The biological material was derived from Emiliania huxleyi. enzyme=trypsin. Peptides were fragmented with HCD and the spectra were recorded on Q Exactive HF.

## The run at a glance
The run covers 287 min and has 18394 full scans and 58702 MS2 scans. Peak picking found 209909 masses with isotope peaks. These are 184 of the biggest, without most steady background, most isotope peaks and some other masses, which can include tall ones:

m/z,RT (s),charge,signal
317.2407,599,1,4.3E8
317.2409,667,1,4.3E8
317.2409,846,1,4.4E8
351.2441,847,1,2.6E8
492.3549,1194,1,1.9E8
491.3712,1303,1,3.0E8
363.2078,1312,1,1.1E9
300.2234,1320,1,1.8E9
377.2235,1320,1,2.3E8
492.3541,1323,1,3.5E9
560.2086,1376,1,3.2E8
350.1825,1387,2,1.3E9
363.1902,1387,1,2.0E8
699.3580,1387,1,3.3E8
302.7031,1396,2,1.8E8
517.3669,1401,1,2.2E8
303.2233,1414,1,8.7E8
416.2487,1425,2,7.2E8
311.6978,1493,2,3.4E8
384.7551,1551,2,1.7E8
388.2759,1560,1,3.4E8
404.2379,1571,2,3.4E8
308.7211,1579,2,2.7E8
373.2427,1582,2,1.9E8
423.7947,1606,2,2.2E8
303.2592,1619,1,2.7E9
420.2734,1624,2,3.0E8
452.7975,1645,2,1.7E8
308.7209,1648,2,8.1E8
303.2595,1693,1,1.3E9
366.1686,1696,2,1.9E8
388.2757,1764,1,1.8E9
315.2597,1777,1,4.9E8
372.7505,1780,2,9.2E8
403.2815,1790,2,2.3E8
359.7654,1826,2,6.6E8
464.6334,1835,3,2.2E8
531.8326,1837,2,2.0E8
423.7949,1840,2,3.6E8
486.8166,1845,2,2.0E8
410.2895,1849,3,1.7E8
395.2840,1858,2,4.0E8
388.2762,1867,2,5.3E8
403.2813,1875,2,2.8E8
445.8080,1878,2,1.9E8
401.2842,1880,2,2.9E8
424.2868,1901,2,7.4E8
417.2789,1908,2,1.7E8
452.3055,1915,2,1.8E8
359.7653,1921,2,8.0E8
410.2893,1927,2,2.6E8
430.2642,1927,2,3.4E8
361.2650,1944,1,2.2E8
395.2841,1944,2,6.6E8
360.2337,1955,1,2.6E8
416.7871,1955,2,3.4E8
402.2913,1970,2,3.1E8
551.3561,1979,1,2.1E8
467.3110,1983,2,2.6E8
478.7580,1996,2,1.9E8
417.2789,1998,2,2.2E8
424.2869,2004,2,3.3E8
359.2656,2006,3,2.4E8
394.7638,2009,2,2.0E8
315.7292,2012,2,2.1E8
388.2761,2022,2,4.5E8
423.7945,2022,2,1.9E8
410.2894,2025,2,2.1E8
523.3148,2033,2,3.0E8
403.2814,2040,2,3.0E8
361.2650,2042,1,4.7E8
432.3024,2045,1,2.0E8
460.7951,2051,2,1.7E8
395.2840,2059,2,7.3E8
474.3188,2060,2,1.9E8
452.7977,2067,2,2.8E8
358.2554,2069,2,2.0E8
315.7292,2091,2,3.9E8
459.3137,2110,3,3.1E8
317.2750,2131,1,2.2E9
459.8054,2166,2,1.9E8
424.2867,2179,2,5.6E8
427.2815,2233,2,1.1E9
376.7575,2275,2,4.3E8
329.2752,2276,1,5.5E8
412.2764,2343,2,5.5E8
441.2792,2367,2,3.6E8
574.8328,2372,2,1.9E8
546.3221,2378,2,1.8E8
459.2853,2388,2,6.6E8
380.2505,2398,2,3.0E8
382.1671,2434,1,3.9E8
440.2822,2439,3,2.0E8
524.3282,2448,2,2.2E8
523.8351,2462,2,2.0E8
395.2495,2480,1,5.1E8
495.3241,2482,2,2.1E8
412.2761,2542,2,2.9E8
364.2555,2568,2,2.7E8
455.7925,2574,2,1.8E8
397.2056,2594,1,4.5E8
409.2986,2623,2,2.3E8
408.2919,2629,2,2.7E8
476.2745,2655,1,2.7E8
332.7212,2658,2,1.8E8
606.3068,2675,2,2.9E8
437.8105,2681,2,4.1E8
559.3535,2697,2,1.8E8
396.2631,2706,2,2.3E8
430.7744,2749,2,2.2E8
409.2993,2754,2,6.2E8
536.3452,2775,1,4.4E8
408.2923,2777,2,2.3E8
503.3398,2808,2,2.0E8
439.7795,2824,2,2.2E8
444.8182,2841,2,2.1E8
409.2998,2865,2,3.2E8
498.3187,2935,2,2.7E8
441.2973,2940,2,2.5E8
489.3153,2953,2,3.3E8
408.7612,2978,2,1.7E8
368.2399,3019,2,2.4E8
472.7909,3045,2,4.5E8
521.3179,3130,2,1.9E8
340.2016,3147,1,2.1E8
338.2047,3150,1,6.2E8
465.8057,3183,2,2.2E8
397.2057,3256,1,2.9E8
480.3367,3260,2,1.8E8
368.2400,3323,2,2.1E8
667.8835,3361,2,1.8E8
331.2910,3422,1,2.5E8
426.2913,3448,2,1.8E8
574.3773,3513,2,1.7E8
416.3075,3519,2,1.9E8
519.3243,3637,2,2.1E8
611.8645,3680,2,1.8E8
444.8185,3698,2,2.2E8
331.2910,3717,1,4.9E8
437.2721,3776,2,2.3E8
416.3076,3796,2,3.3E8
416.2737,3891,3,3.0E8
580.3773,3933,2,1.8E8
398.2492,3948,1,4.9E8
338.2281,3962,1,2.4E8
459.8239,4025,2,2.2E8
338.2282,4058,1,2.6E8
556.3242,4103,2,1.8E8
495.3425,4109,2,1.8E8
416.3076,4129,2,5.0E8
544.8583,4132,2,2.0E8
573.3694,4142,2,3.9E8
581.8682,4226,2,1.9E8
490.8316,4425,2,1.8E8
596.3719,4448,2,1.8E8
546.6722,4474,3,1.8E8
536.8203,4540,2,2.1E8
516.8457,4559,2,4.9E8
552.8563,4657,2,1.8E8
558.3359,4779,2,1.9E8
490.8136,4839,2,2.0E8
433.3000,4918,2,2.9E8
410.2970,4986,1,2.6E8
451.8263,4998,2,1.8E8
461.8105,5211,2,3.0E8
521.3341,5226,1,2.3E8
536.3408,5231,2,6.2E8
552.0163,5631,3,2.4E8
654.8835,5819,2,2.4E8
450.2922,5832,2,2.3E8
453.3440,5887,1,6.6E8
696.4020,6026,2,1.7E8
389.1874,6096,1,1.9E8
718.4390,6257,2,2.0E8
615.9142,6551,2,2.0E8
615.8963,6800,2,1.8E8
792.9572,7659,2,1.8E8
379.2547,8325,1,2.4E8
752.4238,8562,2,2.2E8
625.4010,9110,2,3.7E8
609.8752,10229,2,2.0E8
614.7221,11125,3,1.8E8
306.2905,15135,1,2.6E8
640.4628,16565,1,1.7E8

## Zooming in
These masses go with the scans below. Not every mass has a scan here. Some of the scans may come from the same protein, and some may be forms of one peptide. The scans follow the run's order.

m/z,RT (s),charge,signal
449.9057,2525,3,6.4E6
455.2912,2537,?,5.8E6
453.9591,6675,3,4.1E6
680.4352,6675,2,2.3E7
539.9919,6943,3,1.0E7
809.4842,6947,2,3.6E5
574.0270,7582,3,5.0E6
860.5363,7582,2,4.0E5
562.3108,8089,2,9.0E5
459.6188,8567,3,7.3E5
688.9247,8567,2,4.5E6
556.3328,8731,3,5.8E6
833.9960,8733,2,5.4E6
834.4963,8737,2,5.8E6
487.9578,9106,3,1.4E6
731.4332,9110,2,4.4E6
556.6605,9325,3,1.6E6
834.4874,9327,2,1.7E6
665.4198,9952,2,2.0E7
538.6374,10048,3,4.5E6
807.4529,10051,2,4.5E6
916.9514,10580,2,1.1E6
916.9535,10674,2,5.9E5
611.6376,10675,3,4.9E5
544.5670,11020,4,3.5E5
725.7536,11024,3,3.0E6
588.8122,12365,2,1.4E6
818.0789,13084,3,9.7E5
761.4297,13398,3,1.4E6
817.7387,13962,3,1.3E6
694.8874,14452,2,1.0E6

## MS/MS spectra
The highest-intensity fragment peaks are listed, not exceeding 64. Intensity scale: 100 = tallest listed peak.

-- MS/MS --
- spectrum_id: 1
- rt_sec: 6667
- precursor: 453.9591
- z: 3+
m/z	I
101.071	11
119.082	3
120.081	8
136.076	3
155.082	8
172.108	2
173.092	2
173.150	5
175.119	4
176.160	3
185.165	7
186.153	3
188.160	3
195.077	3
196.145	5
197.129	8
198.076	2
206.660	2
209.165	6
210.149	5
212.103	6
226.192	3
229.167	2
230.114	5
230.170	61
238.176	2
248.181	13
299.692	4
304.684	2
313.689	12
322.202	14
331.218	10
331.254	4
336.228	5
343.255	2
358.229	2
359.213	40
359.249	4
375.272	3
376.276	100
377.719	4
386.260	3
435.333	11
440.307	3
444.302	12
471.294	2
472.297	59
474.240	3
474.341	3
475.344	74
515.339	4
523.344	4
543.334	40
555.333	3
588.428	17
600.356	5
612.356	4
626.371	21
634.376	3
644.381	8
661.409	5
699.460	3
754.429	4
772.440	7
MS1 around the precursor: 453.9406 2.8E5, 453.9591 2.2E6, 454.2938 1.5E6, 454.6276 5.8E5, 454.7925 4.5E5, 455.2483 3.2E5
Peak assignments: {"imm. Q": 101.071, "internal AT-18": 155.082, "internal AT": 173.092, "internal TQ-18": 212.103, "internal TQ": 230.114, "intact tag": 230.170, "y2^2+": 238.176, "a1": 331.218, "b1": 359.213, "y1-17": 359.249, "y1": 376.276, "a2": 444.302, "b2": 472.297, "y2": 475.344, "a3": 515.339, "b3": 543.334, "y3": 588.428, "b4-18": 626.371, "b4": 644.381, "y4-17": 699.460, "b5-18": 754.429, "b5": 772.440}
Candidate: (+229.16)-ELATQIVK(+229.16)
Confidence: very high, 99%
Close rivals: none
From: RNA helicase (EMIHUDRAFT_413872, R1C896)

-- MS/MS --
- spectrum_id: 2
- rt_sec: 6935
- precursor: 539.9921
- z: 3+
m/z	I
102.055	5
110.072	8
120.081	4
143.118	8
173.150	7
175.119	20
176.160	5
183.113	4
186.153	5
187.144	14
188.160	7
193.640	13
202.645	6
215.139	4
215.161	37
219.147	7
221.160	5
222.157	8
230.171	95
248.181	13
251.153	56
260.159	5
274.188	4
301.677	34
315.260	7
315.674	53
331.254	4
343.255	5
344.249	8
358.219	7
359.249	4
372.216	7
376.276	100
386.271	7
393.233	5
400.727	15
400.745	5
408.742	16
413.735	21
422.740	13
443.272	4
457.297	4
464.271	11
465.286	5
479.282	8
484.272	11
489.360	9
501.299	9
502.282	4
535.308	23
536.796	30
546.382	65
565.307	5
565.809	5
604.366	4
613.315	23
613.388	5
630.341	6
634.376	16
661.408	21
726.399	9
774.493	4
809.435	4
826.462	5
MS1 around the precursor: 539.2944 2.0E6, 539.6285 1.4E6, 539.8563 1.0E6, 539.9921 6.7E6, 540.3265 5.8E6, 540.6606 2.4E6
Peak assignments: {"imm. E": 102.055, "internal LT-28": 187.144, "b1^2+": 193.640, "internal LT": 215.139, "intact tag": 230.171, "b2^2+": 251.153, "b3^2+": 315.674, "y1-17": 359.249, "b4^2+": 372.216, "y1": 376.276, "b1": 386.271, "b5-18^2+": 413.735, "b5^2+": 422.740, "b6^2+": 479.282, "b2-17": 484.272, "y2": 489.360, "b2": 501.299, "b7^2+": 536.796, "y3": 546.382, "b8^2+": 565.307, "b8^2+ 13C": 565.809, "b3-17": 613.315, "b3": 630.341, "y4": 661.408, "b4-17": 726.399, "y5": 774.493, "b5-18": 826.462}
Candidate: (+229.16)-RDELTLDGIK(+229.16)
Confidence: very high, 99%
Close rivals: none
From: RNA helicase (EMIHUDRAFT_413872, R1C896)

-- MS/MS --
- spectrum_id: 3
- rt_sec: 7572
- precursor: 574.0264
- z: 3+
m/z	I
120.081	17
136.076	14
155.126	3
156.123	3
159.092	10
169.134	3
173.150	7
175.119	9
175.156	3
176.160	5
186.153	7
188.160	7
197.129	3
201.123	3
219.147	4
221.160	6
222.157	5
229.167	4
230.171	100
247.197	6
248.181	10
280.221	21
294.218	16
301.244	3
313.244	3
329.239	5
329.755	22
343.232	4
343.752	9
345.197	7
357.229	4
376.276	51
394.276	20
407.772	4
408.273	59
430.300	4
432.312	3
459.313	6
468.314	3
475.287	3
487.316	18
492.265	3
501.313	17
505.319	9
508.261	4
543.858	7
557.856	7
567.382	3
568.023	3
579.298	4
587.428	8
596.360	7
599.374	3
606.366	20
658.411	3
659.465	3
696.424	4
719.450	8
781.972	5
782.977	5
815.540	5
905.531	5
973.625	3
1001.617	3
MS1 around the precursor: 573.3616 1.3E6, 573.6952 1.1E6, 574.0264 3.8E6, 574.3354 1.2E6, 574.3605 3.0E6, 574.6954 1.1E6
Peak assignments: {"imm. W": 159.092, "intact tag": 230.171, "b1^2+": 294.218, "b2^2+": 343.752, "y1": 376.276, "b3^2+": 408.273, "b4^2+": 501.313, "y2": 505.319, "b5^2+": 557.856, "precursor-18^3+": 568.023, "b1": 587.428, "b6-18^2+": 599.374, "y3": 606.366, "y4": 719.450, "b3": 815.540, "y5": 905.531, "a4": 973.625, "b4": 1001.617}
Candidate: (+229.16)-K(+229.16)VEWLTEK(+229.16)
Confidence: very high, 99%
Close rivals: none
From: RNA helicase (EMIHUDRAFT_413872, R1C896)

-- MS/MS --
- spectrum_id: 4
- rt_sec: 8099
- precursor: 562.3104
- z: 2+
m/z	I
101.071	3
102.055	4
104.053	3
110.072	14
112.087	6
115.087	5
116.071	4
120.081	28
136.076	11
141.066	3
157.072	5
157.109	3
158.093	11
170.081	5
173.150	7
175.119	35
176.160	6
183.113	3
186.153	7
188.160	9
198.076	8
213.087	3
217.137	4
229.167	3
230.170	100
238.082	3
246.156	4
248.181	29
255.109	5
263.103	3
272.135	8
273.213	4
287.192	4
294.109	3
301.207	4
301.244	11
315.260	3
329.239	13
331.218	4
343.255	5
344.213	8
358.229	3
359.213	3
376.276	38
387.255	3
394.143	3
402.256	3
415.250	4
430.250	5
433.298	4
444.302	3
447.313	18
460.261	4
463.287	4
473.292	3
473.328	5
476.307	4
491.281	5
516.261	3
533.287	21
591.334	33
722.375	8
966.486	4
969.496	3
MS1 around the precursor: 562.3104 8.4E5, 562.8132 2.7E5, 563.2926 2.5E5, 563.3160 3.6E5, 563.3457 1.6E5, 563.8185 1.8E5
Peak assignments: {"imm. M": 104.053, "imm. R-17": 112.087, "imm. F": 120.081, "y1-18": 157.109, "y1-17": 158.093, "y1": 175.119, "intact tag": 230.170, "y2-17": 272.135, "a1": 301.244, "b1": 329.239, "internal FDM": 394.143, "b2": 476.307, "y4-17": 516.261, "y4": 533.287, "b3": 591.334, "b4": 722.375}
Candidate: (+229.16)-VFDMINR
Confidence: high, 95%
Close rivals: none
From: RNA helicase (EMIHUDRAFT_413872, R1C896)

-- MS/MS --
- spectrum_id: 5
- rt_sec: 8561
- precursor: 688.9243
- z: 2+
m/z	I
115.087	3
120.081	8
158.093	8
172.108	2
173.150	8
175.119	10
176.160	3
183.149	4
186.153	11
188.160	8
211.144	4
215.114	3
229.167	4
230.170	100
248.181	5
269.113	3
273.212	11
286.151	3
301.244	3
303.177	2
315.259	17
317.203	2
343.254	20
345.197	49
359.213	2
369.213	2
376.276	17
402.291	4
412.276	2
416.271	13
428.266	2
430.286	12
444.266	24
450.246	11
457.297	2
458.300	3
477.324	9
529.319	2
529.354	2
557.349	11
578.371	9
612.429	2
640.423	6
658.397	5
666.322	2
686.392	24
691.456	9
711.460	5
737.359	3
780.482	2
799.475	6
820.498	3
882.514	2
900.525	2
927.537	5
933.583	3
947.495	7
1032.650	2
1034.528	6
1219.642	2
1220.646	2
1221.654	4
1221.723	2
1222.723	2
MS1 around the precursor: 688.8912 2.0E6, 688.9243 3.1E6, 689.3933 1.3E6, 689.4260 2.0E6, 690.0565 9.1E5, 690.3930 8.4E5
Peak assignments: {"intact tag": 230.170, "a1": 317.203, "b1": 345.197, "y1": 376.276, "a2": 416.271, "b2": 444.266, "y2": 477.324, "a3": 529.354, "b3": 557.349, "y3": 578.371, "a4": 658.397, "b4": 686.392, "y4": 691.456, "b5": 799.475, "y5": 820.498, "b6-18": 882.514, "b6": 900.525, "y6": 933.583, "y7": 1032.650}
Candidate: (+229.16)-DVLELTTK(+229.16)
Confidence: very high, 99%
Close rivals: none
From: RNA helicase (EMIHUDRAFT_413872, R1C896)

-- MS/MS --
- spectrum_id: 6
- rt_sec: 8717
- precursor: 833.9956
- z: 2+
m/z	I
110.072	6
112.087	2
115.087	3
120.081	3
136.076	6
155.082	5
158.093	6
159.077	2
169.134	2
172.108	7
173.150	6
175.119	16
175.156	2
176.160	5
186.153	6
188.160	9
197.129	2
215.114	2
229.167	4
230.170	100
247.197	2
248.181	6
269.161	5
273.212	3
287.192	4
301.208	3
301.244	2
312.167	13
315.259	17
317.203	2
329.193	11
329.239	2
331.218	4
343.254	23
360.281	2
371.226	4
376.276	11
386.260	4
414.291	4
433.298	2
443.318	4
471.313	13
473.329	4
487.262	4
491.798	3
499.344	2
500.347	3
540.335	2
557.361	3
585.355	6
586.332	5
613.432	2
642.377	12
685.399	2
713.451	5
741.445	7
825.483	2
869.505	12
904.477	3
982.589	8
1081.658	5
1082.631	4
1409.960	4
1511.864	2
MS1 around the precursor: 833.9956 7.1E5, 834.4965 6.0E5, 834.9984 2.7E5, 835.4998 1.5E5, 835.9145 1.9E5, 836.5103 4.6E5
Peak assignments: {"imm. R-17": 112.087, "y1-17": 158.093, "y1": 175.119, "y2-17": 215.114, "intact tag": 230.170, "y3-17": 312.167, "a1": 315.259, "y3": 329.193, "b1": 343.254, "a2": 443.318, "b2": 471.313, "y5": 487.262, "a3": 557.361, "b3": 585.355, "y6": 586.332, "b4": 642.377, "y7": 685.399, "a5": 713.451, "b5": 741.445, "precursor-17^2+": 825.483, "b6": 869.505, "b7": 982.589, "b8": 1081.658, "y11": 1082.631}
Candidate: (+229.16)-LQNGVQLVVGTPGR
Confidence: very high, 99%
Close rivals: none
From: RNA helicase (EMIHUDRAFT_413872, R1C896)

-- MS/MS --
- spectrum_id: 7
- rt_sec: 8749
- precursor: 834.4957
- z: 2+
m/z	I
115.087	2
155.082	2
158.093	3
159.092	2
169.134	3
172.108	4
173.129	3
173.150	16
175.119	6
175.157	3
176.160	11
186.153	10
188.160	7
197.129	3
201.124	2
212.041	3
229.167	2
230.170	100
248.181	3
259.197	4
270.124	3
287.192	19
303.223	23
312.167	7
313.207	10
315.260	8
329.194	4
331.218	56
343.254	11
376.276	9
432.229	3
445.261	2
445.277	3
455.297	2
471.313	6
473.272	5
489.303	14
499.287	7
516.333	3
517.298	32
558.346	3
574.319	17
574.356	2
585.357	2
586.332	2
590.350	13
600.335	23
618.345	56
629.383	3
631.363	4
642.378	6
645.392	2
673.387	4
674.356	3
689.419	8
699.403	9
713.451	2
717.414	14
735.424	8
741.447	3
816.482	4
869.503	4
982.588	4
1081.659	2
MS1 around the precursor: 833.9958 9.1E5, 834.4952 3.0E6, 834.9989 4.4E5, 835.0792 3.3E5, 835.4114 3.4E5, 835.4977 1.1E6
Peak assignments: {"y1-17": 158.093, "y1": 175.119, "intact tag": 230.170, "y3-17": 312.167, "a1": 315.260, "y3": 329.194, "b1": 343.254, "b2": 471.313, "b3": 585.357, "y6": 586.332, "b4": 642.378, "a5": 713.451, "b5": 741.447, "b6": 869.503, "b7": 982.588, "b8": 1081.659}
Candidate: (+229.16)-LQNGVQLVVGTPGR isolated at M+1
Confidence: high, 90%
Close rivals: none
From: RNA helicase (EMIHUDRAFT_413872, R1C896)

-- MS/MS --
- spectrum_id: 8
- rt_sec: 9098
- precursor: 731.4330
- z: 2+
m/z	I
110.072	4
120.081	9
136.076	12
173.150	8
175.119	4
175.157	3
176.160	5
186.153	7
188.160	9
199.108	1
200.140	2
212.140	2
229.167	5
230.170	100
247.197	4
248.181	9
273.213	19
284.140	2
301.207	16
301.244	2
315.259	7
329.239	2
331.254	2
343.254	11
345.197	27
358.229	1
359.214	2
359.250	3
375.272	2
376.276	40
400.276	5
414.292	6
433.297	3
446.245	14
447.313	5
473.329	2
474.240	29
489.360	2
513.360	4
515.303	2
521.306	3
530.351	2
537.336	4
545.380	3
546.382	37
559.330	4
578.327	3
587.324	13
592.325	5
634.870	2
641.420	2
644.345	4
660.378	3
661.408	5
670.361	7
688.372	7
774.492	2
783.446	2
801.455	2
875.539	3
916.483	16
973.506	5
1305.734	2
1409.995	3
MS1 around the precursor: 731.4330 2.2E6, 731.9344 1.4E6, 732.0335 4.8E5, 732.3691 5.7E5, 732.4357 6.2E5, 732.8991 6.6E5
Relative to scan 2, this peptide measures about 156.10 Da lighter. The peaks in common include that scan's y1, y2, y3, y4 and y5. Shifted by that mass: scan 2's b2 to 345.197 (b1 here), b3 to 474.240 (b2 here).
Peak assignments: {"intact tag": 230.170, "b1": 345.197, "y1-17": 359.250, "y1": 376.276, "a2": 446.245, "b2": 474.240, "y2": 489.360, "y3": 546.382, "b3": 587.324, "a4": 660.378, "y4": 661.408, "b4-18": 670.361, "b4": 688.372, "y5": 774.492, "b5-18": 783.446, "b5": 801.455, "y6": 875.539, "b6": 916.483, "b7": 973.506}
Candidate: (+229.16)-DELTLDGIK(+229.16)
Confidence: very high, 99%
Close rivals: none
From: RNA helicase (EMIHUDRAFT_413872, R1C896)

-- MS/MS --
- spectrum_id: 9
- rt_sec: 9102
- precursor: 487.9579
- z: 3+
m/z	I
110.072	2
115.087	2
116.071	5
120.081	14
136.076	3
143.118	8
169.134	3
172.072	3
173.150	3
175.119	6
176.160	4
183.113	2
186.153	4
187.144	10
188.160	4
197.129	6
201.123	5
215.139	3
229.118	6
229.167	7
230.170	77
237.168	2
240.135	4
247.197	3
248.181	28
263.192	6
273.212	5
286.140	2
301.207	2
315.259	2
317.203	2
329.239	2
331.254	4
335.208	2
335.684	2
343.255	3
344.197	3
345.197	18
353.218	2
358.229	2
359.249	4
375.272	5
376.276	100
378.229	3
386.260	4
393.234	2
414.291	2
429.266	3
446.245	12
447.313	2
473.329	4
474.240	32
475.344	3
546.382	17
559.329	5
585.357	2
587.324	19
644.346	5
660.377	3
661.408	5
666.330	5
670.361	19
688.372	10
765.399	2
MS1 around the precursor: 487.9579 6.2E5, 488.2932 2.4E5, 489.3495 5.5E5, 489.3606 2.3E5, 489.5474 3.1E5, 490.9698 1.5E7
Same neutral mass as scan 8, at another charge and at about the same time. The peaks in common include scan 8's b1, b2, b3, b4, y1, y3 and y4.
Peak assignments: {"internal LT-28": 187.144, "internal LT-18": 197.129, "internal LD-28": 201.123, "internal LT": 215.139, "internal LD": 229.118, "intact tag": 230.170, "internal LDG": 286.140, "a1": 317.203, "b1": 345.197, "y1-17": 359.249, "y1": 376.276, "y6-18^2+": 429.266, "a2": 446.245, "b2": 474.240, "y3": 546.382, "b3": 587.324, "a4": 660.377, "y4": 661.408, "b4-18": 670.361, "b4": 688.372}
Candidate: (+229.16)-DELTLDGIK(+229.16)
Confidence: very high, 99%
Close rivals: none
From: RNA helicase (EMIHUDRAFT_413872, R1C896)

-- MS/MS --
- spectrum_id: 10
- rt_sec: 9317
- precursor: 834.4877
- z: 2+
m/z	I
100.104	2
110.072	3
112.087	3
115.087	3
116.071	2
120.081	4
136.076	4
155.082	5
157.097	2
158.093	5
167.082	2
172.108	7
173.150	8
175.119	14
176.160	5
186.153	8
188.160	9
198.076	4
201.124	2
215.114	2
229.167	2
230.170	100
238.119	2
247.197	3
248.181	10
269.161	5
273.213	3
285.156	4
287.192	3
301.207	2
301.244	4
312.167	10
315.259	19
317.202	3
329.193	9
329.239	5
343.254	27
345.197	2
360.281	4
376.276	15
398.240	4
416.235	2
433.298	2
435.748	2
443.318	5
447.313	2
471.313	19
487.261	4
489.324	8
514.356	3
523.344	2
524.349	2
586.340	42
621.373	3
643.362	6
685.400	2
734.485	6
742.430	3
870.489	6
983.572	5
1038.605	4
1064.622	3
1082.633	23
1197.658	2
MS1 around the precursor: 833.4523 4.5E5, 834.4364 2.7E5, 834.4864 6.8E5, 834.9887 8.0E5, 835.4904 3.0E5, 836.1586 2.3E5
Relative to scan 6, this peptide measures about 0.98 Da heavier. Shared peaks include scan 6's b1, b2, y1, y3, y5 and y7. Moved by the same mass: that scan's b3 to 586.340, b4 to 643.362, b5 to 742.430, b6 to 870.489, b7 to 983.572.
Peak assignments: {"imm. R-17": 112.087, "internal PG": 155.082, "internal GV": 157.097, "y1-17": 158.093, "y1": 175.119, "y2-17": 215.114, "intact tag": 230.170, "internal GVQ": 285.156, "y3-17": 312.167, "a1": 315.259, "y3": 329.193, "b1": 343.254, "internal GVQL": 398.240, "a2": 443.318, "b2": 471.313, "y5": 487.261, "b3": 586.340, "b4": 643.362, "y7": 685.400, "b5": 742.430, "b6": 870.489, "b7": 983.572, "b8-18": 1064.622, "b8": 1082.633, "y12": 1197.658}
Candidate: (+229.16)-LQN(+0.98)GVQLVVGTPGR
Confidence: very high, 99%
Close rivals: none
From: RNA helicase (EMIHUDRAFT_413872, R1C896)

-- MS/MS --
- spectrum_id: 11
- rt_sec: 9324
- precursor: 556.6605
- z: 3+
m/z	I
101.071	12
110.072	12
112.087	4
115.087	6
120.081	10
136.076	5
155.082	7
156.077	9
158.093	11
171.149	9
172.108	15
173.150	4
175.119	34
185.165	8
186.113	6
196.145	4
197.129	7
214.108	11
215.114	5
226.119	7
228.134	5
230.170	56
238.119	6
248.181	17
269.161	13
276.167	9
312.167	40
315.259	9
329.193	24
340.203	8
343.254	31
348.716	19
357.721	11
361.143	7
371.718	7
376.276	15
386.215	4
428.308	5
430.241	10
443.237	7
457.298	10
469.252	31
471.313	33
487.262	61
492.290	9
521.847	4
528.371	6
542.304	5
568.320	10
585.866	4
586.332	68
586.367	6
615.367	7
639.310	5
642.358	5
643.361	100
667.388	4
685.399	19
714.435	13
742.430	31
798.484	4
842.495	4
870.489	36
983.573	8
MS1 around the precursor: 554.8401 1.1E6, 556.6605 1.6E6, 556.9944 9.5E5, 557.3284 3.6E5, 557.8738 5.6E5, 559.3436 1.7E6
The same neutral mass as scan 10, at another charge and at about the same time. Shared peaks include that scan's b4, b5, b6, b7, y1, y3, y5 and y7.
Peak assignments: {"imm. Q": 101.071, "imm. R-17": 112.087, "internal PG": 155.082, "y1-17": 158.093, "y1": 175.119, "y2-17": 215.114, "internal VQ": 228.134, "intact tag": 230.170, "y3-17": 312.167, "a1": 315.259, "y3": 329.193, "b1": 343.254, "y4": 430.241, "y5-18": 469.252, "b2": 471.313, "y5": 487.262, "a4": 615.367, "b4": 643.361, "y7-18": 667.388, "y7": 685.399, "a5": 714.435, "b5": 742.430, "y8": 798.484, "a6": 842.495, "b6": 870.489, "b7": 983.573}
Candidate: (+229.16)-LQN(+0.98)GVQLVVGTPGR
Confidence: high, 95%
Close rivals: none
From: RNA helicase (EMIHUDRAFT_413872, R1C896)

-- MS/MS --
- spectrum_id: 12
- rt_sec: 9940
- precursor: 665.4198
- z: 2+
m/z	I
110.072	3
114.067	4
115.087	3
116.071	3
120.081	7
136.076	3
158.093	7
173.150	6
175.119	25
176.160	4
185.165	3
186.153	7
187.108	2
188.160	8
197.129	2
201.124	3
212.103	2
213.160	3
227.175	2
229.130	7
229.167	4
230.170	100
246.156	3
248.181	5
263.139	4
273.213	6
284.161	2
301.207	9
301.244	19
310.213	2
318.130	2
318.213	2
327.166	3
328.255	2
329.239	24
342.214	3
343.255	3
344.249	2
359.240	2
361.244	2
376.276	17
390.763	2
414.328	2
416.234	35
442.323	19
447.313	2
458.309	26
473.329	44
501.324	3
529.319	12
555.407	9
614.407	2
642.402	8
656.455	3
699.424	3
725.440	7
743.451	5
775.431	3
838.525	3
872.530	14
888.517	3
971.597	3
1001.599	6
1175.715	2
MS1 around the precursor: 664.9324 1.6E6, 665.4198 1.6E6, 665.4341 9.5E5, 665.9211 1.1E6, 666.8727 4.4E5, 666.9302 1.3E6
Peak assignments: {"y1-17": 158.093, "y1": 175.119, "y2-17": 229.130, "intact tag": 230.170, "y2": 246.156, "a1": 301.244, "internal TTD": 318.130, "b1": 329.239, "y3-17": 342.214, "y3": 359.240, "a2": 414.328, "b2": 442.323, "y4": 458.309, "b3": 555.407, "b4": 656.455, "y7": 775.431, "b6": 872.530, "y8": 888.517, "b7": 971.597, "y9": 1001.599}
Candidate: (+229.16)-VLITTDVLAR
Confidence: very high, 99%
Close rivals: none
From: RNA helicase (EMIHUDRAFT_413872, R1C896)

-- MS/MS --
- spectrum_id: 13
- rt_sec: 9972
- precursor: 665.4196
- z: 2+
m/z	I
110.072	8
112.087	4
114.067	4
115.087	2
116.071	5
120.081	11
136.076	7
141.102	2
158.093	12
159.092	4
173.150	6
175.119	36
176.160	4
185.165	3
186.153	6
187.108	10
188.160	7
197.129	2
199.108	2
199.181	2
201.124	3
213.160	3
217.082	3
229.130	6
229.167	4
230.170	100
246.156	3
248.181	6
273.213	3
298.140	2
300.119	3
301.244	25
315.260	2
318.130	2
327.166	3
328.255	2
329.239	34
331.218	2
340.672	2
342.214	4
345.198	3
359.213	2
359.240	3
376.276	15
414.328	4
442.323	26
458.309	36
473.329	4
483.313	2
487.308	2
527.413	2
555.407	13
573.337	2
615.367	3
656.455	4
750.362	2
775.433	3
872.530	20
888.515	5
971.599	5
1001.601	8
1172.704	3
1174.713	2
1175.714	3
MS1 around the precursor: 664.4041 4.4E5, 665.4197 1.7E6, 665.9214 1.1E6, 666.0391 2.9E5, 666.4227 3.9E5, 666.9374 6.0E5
Same precursor as scan 12. The peaks in common include that scan's b7, y1, y2, y3, y4, y7, y8 and y9.
Peak assignments: {"imm. R-17": 112.087, "y1-17": 158.093, "y1": 175.119, "internal VL-28": 185.165, "internal VL": 213.160, "internal TD": 217.082, "y2-17": 229.130, "intact tag": 230.170, "y2": 246.156, "internal TTD-18": 300.119, "a1": 301.244, "internal TTD": 318.130, "b1": 329.239, "y3-17": 342.214, "y3": 359.240, "a2": 414.328, "b2": 442.323, "y4": 458.309, "a3": 527.413, "b3": 555.407, "y5": 573.337, "b4": 656.455, "y7": 775.433, "b6": 872.530, "y8": 888.515, "b7": 971.599, "y9": 1001.601}
Candidate: (+229.16)-VLITTDVLAR
Confidence: very high, 99%
Close rivals: none
From: RNA helicase (EMIHUDRAFT_413872, R1C896)

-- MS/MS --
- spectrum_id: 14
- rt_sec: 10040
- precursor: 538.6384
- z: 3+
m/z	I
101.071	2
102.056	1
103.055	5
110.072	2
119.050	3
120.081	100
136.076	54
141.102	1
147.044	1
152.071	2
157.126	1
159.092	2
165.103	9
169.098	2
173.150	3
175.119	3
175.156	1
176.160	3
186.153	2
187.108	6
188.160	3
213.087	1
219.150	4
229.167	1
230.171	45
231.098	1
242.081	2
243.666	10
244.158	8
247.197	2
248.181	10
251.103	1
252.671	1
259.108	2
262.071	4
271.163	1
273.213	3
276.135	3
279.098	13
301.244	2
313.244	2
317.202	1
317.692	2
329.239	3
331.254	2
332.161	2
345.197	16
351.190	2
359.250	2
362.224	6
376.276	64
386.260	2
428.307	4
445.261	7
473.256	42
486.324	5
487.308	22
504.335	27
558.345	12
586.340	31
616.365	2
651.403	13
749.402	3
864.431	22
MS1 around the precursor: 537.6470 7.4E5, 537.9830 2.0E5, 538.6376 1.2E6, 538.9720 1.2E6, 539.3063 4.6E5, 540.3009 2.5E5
Peak assignments: {"imm. Q": 101.071, "imm. F": 120.081, "imm. Y": 136.076, "intact tag": 230.171, "y2-17^2+": 244.158, "internal YD-28": 251.103, "y2^2+": 252.671, "internal FQ": 276.135, "internal YD": 279.098, "a1": 317.202, "y3-17^2+": 317.692, "b1": 345.197, "y1-17": 359.250, "y1": 376.276, "a2": 445.261, "b2": 473.256, "y2-18": 486.324, "y2-17": 487.308, "y2": 504.335, "a3": 558.345, "b3": 586.340, "y3": 651.403, "b4": 749.402, "b5": 864.431}
Candidate: (+229.16)-DQIYDVFQK(+229.16)
Confidence: very high, 99%
Close rivals: none
From: RNA helicase (EMIHUDRAFT_413872, R1C896)

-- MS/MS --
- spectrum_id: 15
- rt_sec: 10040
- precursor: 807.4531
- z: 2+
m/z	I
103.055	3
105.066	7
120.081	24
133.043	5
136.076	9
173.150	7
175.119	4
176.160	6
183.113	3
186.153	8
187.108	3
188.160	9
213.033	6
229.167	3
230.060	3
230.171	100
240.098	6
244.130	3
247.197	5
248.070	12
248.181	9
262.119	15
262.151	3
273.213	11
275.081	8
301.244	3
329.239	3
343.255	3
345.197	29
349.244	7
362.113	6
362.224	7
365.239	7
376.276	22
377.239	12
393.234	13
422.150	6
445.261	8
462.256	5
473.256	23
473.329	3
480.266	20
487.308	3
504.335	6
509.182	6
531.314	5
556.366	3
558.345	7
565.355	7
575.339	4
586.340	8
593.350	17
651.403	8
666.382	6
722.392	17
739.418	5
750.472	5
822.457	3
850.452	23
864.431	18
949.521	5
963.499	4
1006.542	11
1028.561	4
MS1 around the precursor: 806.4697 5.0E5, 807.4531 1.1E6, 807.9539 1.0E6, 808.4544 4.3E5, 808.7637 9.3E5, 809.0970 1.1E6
Same neutral mass as scan 14, at another charge and at about the same time. The peaks in common include that scan's b1, b2, b3, b5, y1, y2 and y3.
Peak assignments: {"imm. F": 120.081, "imm. Y": 136.076, "intact tag": 230.171, "b1": 345.197, "y1": 376.276, "a2": 445.261, "b2": 473.256, "y2-17": 487.308, "y2": 504.335, "a3": 558.345, "b3": 586.340, "y3": 651.403, "y4": 750.472, "b5": 864.431, "b6": 963.499, "y6": 1028.561}
Candidate: (+229.16)-DQIYDVFQK(+229.16)
Confidence: very high, 99%
Close rivals: none
From: RNA helicase (EMIHUDRAFT_413872, R1C896)

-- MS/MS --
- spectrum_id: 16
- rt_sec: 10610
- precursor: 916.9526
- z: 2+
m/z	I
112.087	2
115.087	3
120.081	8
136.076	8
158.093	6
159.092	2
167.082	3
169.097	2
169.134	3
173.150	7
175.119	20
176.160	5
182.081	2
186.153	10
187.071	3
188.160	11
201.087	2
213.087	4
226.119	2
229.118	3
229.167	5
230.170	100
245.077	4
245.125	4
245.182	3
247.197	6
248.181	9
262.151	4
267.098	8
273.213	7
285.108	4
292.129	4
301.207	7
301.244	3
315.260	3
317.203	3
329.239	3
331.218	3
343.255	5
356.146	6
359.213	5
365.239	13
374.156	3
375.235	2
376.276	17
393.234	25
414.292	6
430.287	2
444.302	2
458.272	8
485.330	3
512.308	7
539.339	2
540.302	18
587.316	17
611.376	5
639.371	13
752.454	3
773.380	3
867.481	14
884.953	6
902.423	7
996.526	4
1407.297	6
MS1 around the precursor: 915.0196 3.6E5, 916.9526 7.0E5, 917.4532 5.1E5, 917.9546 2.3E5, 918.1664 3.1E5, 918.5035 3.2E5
Peak assignments: {"imm. R-17": 112.087, "imm. F": 120.081, "imm. Y": 136.076, "y1-17": 158.093, "y1": 175.119, "intact tag": 230.170, "y2-17": 245.125, "y2": 262.151, "a1": 365.239, "y3": 375.235, "b1": 393.234, "y4-64": 458.272, "a2": 512.308, "b2": 540.302, "y5-64": 587.316, "a3": 611.376, "b3": 639.371, "b4": 752.454, "y7-64": 773.380, "b5": 867.481, "precursor-64^2+": 884.953, "y8-64": 902.423, "b6": 996.526}
Candidate: (+229.16)-YFVLDEADEM(+15.99)LSR
Confidence: very high, 99%
Close rivals: none
From: RNA helicase (EMIHUDRAFT_413872, R1C896)

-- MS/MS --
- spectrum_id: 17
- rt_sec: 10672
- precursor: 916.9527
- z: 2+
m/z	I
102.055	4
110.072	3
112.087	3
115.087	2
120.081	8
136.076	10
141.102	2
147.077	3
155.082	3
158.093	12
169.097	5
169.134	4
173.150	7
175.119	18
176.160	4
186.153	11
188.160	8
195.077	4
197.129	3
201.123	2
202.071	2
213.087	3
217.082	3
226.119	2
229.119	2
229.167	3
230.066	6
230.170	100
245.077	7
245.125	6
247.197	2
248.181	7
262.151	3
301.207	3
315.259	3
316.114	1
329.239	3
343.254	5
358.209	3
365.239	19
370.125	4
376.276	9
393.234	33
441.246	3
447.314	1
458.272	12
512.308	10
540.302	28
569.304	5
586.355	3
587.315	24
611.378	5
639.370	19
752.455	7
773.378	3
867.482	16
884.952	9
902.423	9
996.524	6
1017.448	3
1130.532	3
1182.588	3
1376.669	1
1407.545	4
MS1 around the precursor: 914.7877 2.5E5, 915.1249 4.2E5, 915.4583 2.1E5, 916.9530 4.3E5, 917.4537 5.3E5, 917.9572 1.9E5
Same precursor as scan 16. The peaks in common include that scan's b1, b2, b3, b4, b5, b6, y1 and y2.
Peak assignments: {"imm. E": 102.055, "imm. R-17": 112.087, "imm. F": 120.081, "imm. Y": 136.076, "y1-17": 158.093, "y1": 175.119, "intact tag": 230.170, "y2-17": 245.125, "y2": 262.151, "internal DEA": 316.114, "y3-17": 358.209, "a1": 365.239, "b1": 393.234, "y4-64": 458.272, "a2": 512.308, "b2": 540.302, "y5-64": 587.315, "a3": 611.378, "b3": 639.370, "b4": 752.455, "y7-64": 773.378, "b5": 867.482, "precursor-64^2+": 884.952, "y8-64": 902.423, "b6": 996.524, "y9-64": 1017.448, "y10-64": 1130.532, "b8": 1182.588, "y12-64": 1376.669}
Candidate: (+229.16)-YFVLDEADEM(+15.99)LSR
Confidence: very high, 99%
Close rivals: none
From: RNA helicase (EMIHUDRAFT_413872, R1C896)

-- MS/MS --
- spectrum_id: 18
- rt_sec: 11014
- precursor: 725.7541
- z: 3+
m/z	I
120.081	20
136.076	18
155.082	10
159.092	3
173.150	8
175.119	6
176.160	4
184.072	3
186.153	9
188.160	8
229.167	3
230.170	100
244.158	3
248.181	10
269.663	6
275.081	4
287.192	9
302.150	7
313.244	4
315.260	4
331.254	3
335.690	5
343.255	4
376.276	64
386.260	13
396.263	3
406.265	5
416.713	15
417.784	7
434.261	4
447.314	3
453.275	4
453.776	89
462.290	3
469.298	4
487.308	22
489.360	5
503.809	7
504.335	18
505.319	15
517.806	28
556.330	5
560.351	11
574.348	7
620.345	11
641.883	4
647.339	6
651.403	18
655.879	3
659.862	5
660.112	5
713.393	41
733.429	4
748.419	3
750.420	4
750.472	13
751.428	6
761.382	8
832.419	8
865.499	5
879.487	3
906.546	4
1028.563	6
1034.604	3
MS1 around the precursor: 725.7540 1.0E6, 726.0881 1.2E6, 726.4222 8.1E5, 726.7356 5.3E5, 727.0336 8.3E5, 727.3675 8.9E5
Against scan 14, the neutral mass is about 561.35 Da heavier. Recurring here: scan 14's y1, y2 and y3. Shifted by that mass: scan 14's b1 to 906.546 (b4 here), b2 to 1034.604 (b5 here).
Peak assignments: {"imm. F": 120.081, "imm. Y": 136.076, "intact tag": 230.170, "y2-17^2+": 244.158, "b1": 287.192, "y1": 376.276, "b3^2+": 396.263, "a2": 406.265, "b2": 434.261, "b4^2+": 453.776, "y2-17": 487.308, "y2": 504.335, "b5^2+": 517.806, "b6^2+": 574.348, "y3": 651.403, "b7^2+": 655.879, "b8^2+": 713.393, "internal FK(+229.16)DQ": 748.419, "y4": 750.472, "y5": 865.499, "b4": 906.546, "y6": 1028.563, "b5": 1034.604}
Candidate: (+229.16)-GFK(+229.16)DQIYDVFQK(+229.16)
Confidence: very high, 99%
Close rivals: none
From: RNA helicase (EMIHUDRAFT_413872, R1C896)

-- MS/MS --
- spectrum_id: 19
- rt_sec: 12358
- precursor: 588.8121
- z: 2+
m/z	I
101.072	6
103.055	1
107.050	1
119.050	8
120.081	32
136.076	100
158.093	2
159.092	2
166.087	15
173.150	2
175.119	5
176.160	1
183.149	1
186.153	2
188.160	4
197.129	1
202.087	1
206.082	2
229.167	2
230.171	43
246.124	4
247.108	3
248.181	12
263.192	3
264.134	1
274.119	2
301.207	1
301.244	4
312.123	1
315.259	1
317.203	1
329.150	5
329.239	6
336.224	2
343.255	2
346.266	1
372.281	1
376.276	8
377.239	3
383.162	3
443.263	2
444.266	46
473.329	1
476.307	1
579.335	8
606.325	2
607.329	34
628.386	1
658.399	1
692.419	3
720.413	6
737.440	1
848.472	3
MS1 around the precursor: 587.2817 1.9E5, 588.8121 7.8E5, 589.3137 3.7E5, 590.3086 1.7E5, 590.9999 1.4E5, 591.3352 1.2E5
Peak assignments: {"imm. Q": 101.072, "imm. F": 120.081, "imm. Y": 136.076, "y1": 166.087, "intact tag": 230.171, "a1": 301.244, "y2": 329.150, "b1": 329.239, "b2": 444.266, "a3": 579.335, "b3": 607.329, "a4": 692.419, "b4": 720.413, "b5": 848.472}
Candidate: (+229.16)-VDYIQYF
Confidence: very high, 98%
Close rivals: none
From: RNA helicase (EMIHUDRAFT_413872, R1C896)

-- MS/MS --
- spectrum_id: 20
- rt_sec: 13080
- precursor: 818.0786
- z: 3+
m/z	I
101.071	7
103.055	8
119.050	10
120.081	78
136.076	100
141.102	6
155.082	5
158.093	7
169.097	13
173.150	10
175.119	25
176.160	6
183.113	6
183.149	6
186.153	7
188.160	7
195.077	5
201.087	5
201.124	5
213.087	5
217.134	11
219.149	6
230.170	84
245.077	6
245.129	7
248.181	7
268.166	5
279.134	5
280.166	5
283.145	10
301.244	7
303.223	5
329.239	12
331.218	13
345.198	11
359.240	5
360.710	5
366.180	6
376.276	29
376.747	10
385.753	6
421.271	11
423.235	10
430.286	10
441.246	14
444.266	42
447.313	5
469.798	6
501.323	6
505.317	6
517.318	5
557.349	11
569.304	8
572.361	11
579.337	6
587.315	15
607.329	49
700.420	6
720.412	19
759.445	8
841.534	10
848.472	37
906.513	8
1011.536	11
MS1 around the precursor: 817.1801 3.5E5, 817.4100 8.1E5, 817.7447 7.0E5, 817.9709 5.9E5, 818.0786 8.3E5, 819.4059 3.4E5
Peak assignments: {"imm. Q": 101.071, "imm. F": 120.081, "imm. Y": 136.076, "y1-17": 158.093, "y1": 175.119, "internal LS-18": 183.113, "internal EA": 201.087, "internal LS": 201.124, "intact tag": 230.170, "internal DE": 245.077, "a1": 301.244, "b1": 329.239, "b2": 444.266, "a3": 579.337, "y5-64": 587.315, "b3": 607.329, "b4": 720.412, "b5": 848.472, "b6": 1011.536}
Candidate: (+229.16)-VDYIQYFVLDEADEM(+15.99)LSR isolated at M+1
Confidence: low, 50%
Close rivals: none
From: RNA helicase (EMIHUDRAFT_413872, R1C896), if the peptide is right

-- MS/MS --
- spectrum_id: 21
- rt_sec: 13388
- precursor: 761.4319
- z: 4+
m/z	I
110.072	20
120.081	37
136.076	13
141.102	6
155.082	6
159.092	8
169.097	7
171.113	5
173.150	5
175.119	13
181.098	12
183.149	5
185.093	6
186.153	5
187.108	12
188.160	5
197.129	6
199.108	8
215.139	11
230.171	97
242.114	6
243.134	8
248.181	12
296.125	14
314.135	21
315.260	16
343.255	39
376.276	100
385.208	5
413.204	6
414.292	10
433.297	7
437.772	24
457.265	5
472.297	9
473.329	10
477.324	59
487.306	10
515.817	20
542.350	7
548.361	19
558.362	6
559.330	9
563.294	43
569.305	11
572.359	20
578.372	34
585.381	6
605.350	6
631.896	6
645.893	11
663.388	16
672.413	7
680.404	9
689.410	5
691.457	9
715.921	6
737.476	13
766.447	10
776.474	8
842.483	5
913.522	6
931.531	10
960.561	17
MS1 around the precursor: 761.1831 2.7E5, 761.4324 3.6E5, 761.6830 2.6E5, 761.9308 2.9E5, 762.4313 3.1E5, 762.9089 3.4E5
Peak assignments: {"imm. H": 110.072, "imm. F": 120.081, "internal GL": 171.113, "internal PT-18": 181.098, "internal LT-18": 197.129, "internal PT": 199.108, "internal LT": 215.139, "intact tag": 230.171, "internal LE": 243.134, "internal PTD-18": 296.125, "internal PTD": 314.135, "a1": 315.260, "b1": 343.255, "y1": 376.276, "internal PTDV": 413.204, "b6^2+": 437.772, "internal LELT": 457.265, "y2": 477.324, "b7^2+": 487.306, "b8^2+": 515.817, "b9^2+": 572.359, "y3": 578.372, "b10^2+": 645.893, "b11-18^2+": 680.404, "b11^2+": 689.410, "y4": 691.457, "b12-18^2+": 715.921, "b5": 737.476, "b13-18^2+": 766.447}
Candidate: (+229.16)-LPPTVHVGLFSATM(+15.99)PTDVLELTTK(+229.16) isolated at M+1
Confidence: high, 95%
Close rivals: none
From: RNA helicase (EMIHUDRAFT_413872, R1C896)

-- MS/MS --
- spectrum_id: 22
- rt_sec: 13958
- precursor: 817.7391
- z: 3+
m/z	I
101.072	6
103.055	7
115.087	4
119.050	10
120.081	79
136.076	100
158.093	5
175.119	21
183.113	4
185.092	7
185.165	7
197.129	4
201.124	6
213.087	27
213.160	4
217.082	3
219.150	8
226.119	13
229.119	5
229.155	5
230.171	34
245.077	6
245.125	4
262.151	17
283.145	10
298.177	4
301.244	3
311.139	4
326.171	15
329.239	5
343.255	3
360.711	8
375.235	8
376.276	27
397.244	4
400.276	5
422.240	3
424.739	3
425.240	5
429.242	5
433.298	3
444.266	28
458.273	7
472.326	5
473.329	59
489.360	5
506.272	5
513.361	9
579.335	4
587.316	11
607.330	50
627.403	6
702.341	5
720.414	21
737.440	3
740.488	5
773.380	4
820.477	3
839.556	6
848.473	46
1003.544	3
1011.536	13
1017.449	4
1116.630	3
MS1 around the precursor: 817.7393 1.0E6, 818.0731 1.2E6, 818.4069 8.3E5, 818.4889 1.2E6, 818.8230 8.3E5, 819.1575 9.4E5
Relative to scan 17, this peptide measures about 618.30 Da heavier. Shared peaks include scan 17's y1 and y2. Moved by the same mass: scan 17's b1 to 1011.536 (b6 here).
Peak assignments: {"imm. Q": 101.072, "imm. F": 120.081, "imm. Y": 136.076, "y1-17": 158.093, "y1": 175.119, "internal LS-18": 183.113, "internal VL-28": 185.165, "internal LS": 201.124, "internal VL": 213.160, "internal DE-28": 217.082, "internal LD": 229.119, "intact tag": 230.171, "internal DE": 245.077, "y2-17": 245.125, "y2": 262.151, "internal YF-28": 283.145, "a1": 301.244, "internal YF": 311.139, "b1": 329.239, "y3": 375.235, "b2": 444.266, "y4-64": 458.273, "a3": 579.335, "y5-64": 587.316, "b3": 607.330, "y6-64": 702.341, "b4": 720.414, "y7-64": 773.380, "a5": 820.477, "b5": 848.473, "b6": 1011.536, "y9-64": 1017.449}
Candidate: (+229.16)-VDYIQYFVLDEADEM(+15.99)LSR
Confidence: very high, 99%
Close rivals: none
From: RNA helicase (EMIHUDRAFT_413872, R1C896)
Likely also present: (+229.16)-GLINM(+15.99)TQIPDIVILVDPK(+229.16), 3+, precursor 818.49. Ions: y1 376.276, b2 400.276, y2 473.329, b3 513.361, b4 627.403, b7 1003.544, b8 1116.630

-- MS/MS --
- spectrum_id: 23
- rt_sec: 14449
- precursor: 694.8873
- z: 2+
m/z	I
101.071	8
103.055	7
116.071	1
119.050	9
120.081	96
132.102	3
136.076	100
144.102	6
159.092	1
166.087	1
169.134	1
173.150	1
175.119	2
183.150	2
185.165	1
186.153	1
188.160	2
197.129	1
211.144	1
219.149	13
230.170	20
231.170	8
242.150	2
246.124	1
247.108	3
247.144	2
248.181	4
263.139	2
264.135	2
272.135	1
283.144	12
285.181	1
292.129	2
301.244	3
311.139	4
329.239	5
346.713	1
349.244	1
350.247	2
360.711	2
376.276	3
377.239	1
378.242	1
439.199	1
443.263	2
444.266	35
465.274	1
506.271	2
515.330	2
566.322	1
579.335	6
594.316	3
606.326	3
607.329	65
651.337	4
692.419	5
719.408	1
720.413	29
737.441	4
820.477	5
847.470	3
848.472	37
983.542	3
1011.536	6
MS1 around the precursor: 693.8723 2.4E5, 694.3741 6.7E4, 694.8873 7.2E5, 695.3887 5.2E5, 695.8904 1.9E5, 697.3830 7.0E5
Compared with scan 19, this peptide measures about 212.15 Da heavier. Recurring here: that scan's b1, b2, b3, b4 and b5. Moved by the same mass: that scan's y1 to 378.242 (y3 here).
Peak assignments: {"imm. Q": 101.071, "imm. F": 120.081, "y1": 132.102, "imm. Y": 136.076, "internal FV-28": 219.149, "intact tag": 230.170, "y2": 231.170, "internal IQ": 242.150, "internal FV": 247.144, "internal QY-28": 264.135, "internal YF-28": 283.144, "internal QY": 292.129, "a1": 301.244, "internal YF": 311.139, "b1": 329.239, "y3": 378.242, "internal QYF": 439.199, "b2": 444.266, "a3": 579.335, "b3": 607.329, "a4": 692.419, "b4": 720.413, "a5": 820.477, "b5": 848.472, "a6": 983.542, "b6": 1011.536}
Candidate: (+229.16)-VDYIQYFVL
Confidence: very high, 99%
Close rivals: none
From: RNA helicase (EMIHUDRAFT_413872, R1C896)

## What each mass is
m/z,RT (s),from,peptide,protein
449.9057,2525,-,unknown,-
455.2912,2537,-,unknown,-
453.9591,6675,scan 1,(+229.16)-ELATQIVK(+229.16),RNA helicase (R1C896)
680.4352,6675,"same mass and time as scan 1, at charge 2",(+229.16)-ELATQIVK(+229.16),RNA helicase (R1C896)
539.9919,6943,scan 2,(+229.16)-RDELTLDGIK(+229.16),RNA helicase (R1C896)
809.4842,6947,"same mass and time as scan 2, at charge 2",(+229.16)-RDELTLDGIK(+229.16),RNA helicase (R1C896)
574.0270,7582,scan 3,(+229.16)-K(+229.16)VEWLTEK(+229.16),RNA helicase (R1C896)
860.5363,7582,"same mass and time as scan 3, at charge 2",(+229.16)-K(+229.16)VEWLTEK(+229.16),RNA helicase (R1C896)
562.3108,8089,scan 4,(+229.16)-VFDMINR,RNA helicase (R1C896)
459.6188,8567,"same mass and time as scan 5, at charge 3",(+229.16)-DVLELTTK(+229.16),RNA helicase (R1C896)
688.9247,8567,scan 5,(+229.16)-DVLELTTK(+229.16),RNA helicase (R1C896)
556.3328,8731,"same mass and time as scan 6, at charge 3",(+229.16)-LQNGVQLVVGTPGR,RNA helicase (R1C896)
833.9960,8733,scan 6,(+229.16)-LQNGVQLVVGTPGR,RNA helicase (R1C896)
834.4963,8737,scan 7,(+229.16)-LQNGVQLVVGTPGR isolated at M+1,RNA helicase (R1C896)
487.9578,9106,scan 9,(+229.16)-DELTLDGIK(+229.16),RNA helicase (R1C896)
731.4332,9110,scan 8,(+229.16)-DELTLDGIK(+229.16),RNA helicase (R1C896)
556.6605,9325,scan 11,(+229.16)-LQN(+0.98)GVQLVVGTPGR,RNA helicase (R1C896)
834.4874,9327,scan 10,(+229.16)-LQN(+0.98)GVQLVVGTPGR,RNA helicase (R1C896)
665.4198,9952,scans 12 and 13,(+229.16)-VLITTDVLAR,RNA helicase (R1C896)
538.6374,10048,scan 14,(+229.16)-DQIYDVFQK(+229.16),RNA helicase (R1C896)
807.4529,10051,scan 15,(+229.16)-DQIYDVFQK(+229.16),RNA helicase (R1C896)
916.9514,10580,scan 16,(+229.16)-YFVLDEADEM(+15.99)LSR,RNA helicase (R1C896)
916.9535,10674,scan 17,(+229.16)-YFVLDEADEM(+15.99)LSR,RNA helicase (R1C896)
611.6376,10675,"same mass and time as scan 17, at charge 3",(+229.16)-YFVLDEADEM(+15.99)LSR,RNA helicase (R1C896)
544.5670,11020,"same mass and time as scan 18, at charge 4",(+229.16)-GFK(+229.16)DQIYDVFQK(+229.16),RNA helicase (R1C896)
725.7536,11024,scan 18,(+229.16)-GFK(+229.16)DQIYDVFQK(+229.16),RNA helicase (R1C896)
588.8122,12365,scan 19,(+229.16)-VDYIQYF,RNA helicase (R1C896)
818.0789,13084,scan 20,(+229.16)-VDYIQYFVLDEADEM(+15.99)LSR isolated at M+1 (only a guess),"RNA helicase (R1C896), if the peptide is right"
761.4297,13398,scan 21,(+229.16)-LPPTVHVGLFSATM(+15.99)PTDVLELTTK(+229.16) isolated at M+1,RNA helicase (R1C896)
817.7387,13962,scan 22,(+229.16)-VDYIQYFVLDEADEM(+15.99)LSR,RNA helicase (R1C896)
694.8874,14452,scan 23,(+229.16)-VDYIQYFVL,RNA helicase (R1C896)

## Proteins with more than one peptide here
- Scans 1, 2, 3, 4, 5, 6, 7, 8, 9, 10, 11, 12, 13, 14, 15, 16, 17, 18, 19, 21, 22 and 23: 15 peptides of RNA helicase (EMIHUDRAFT_413872, R1C896). These scans cover residues 103-110, 139-159, 164-217, 229-238, 275-282 and 316-325 of its 397 residues. Scan 20 may belong here too.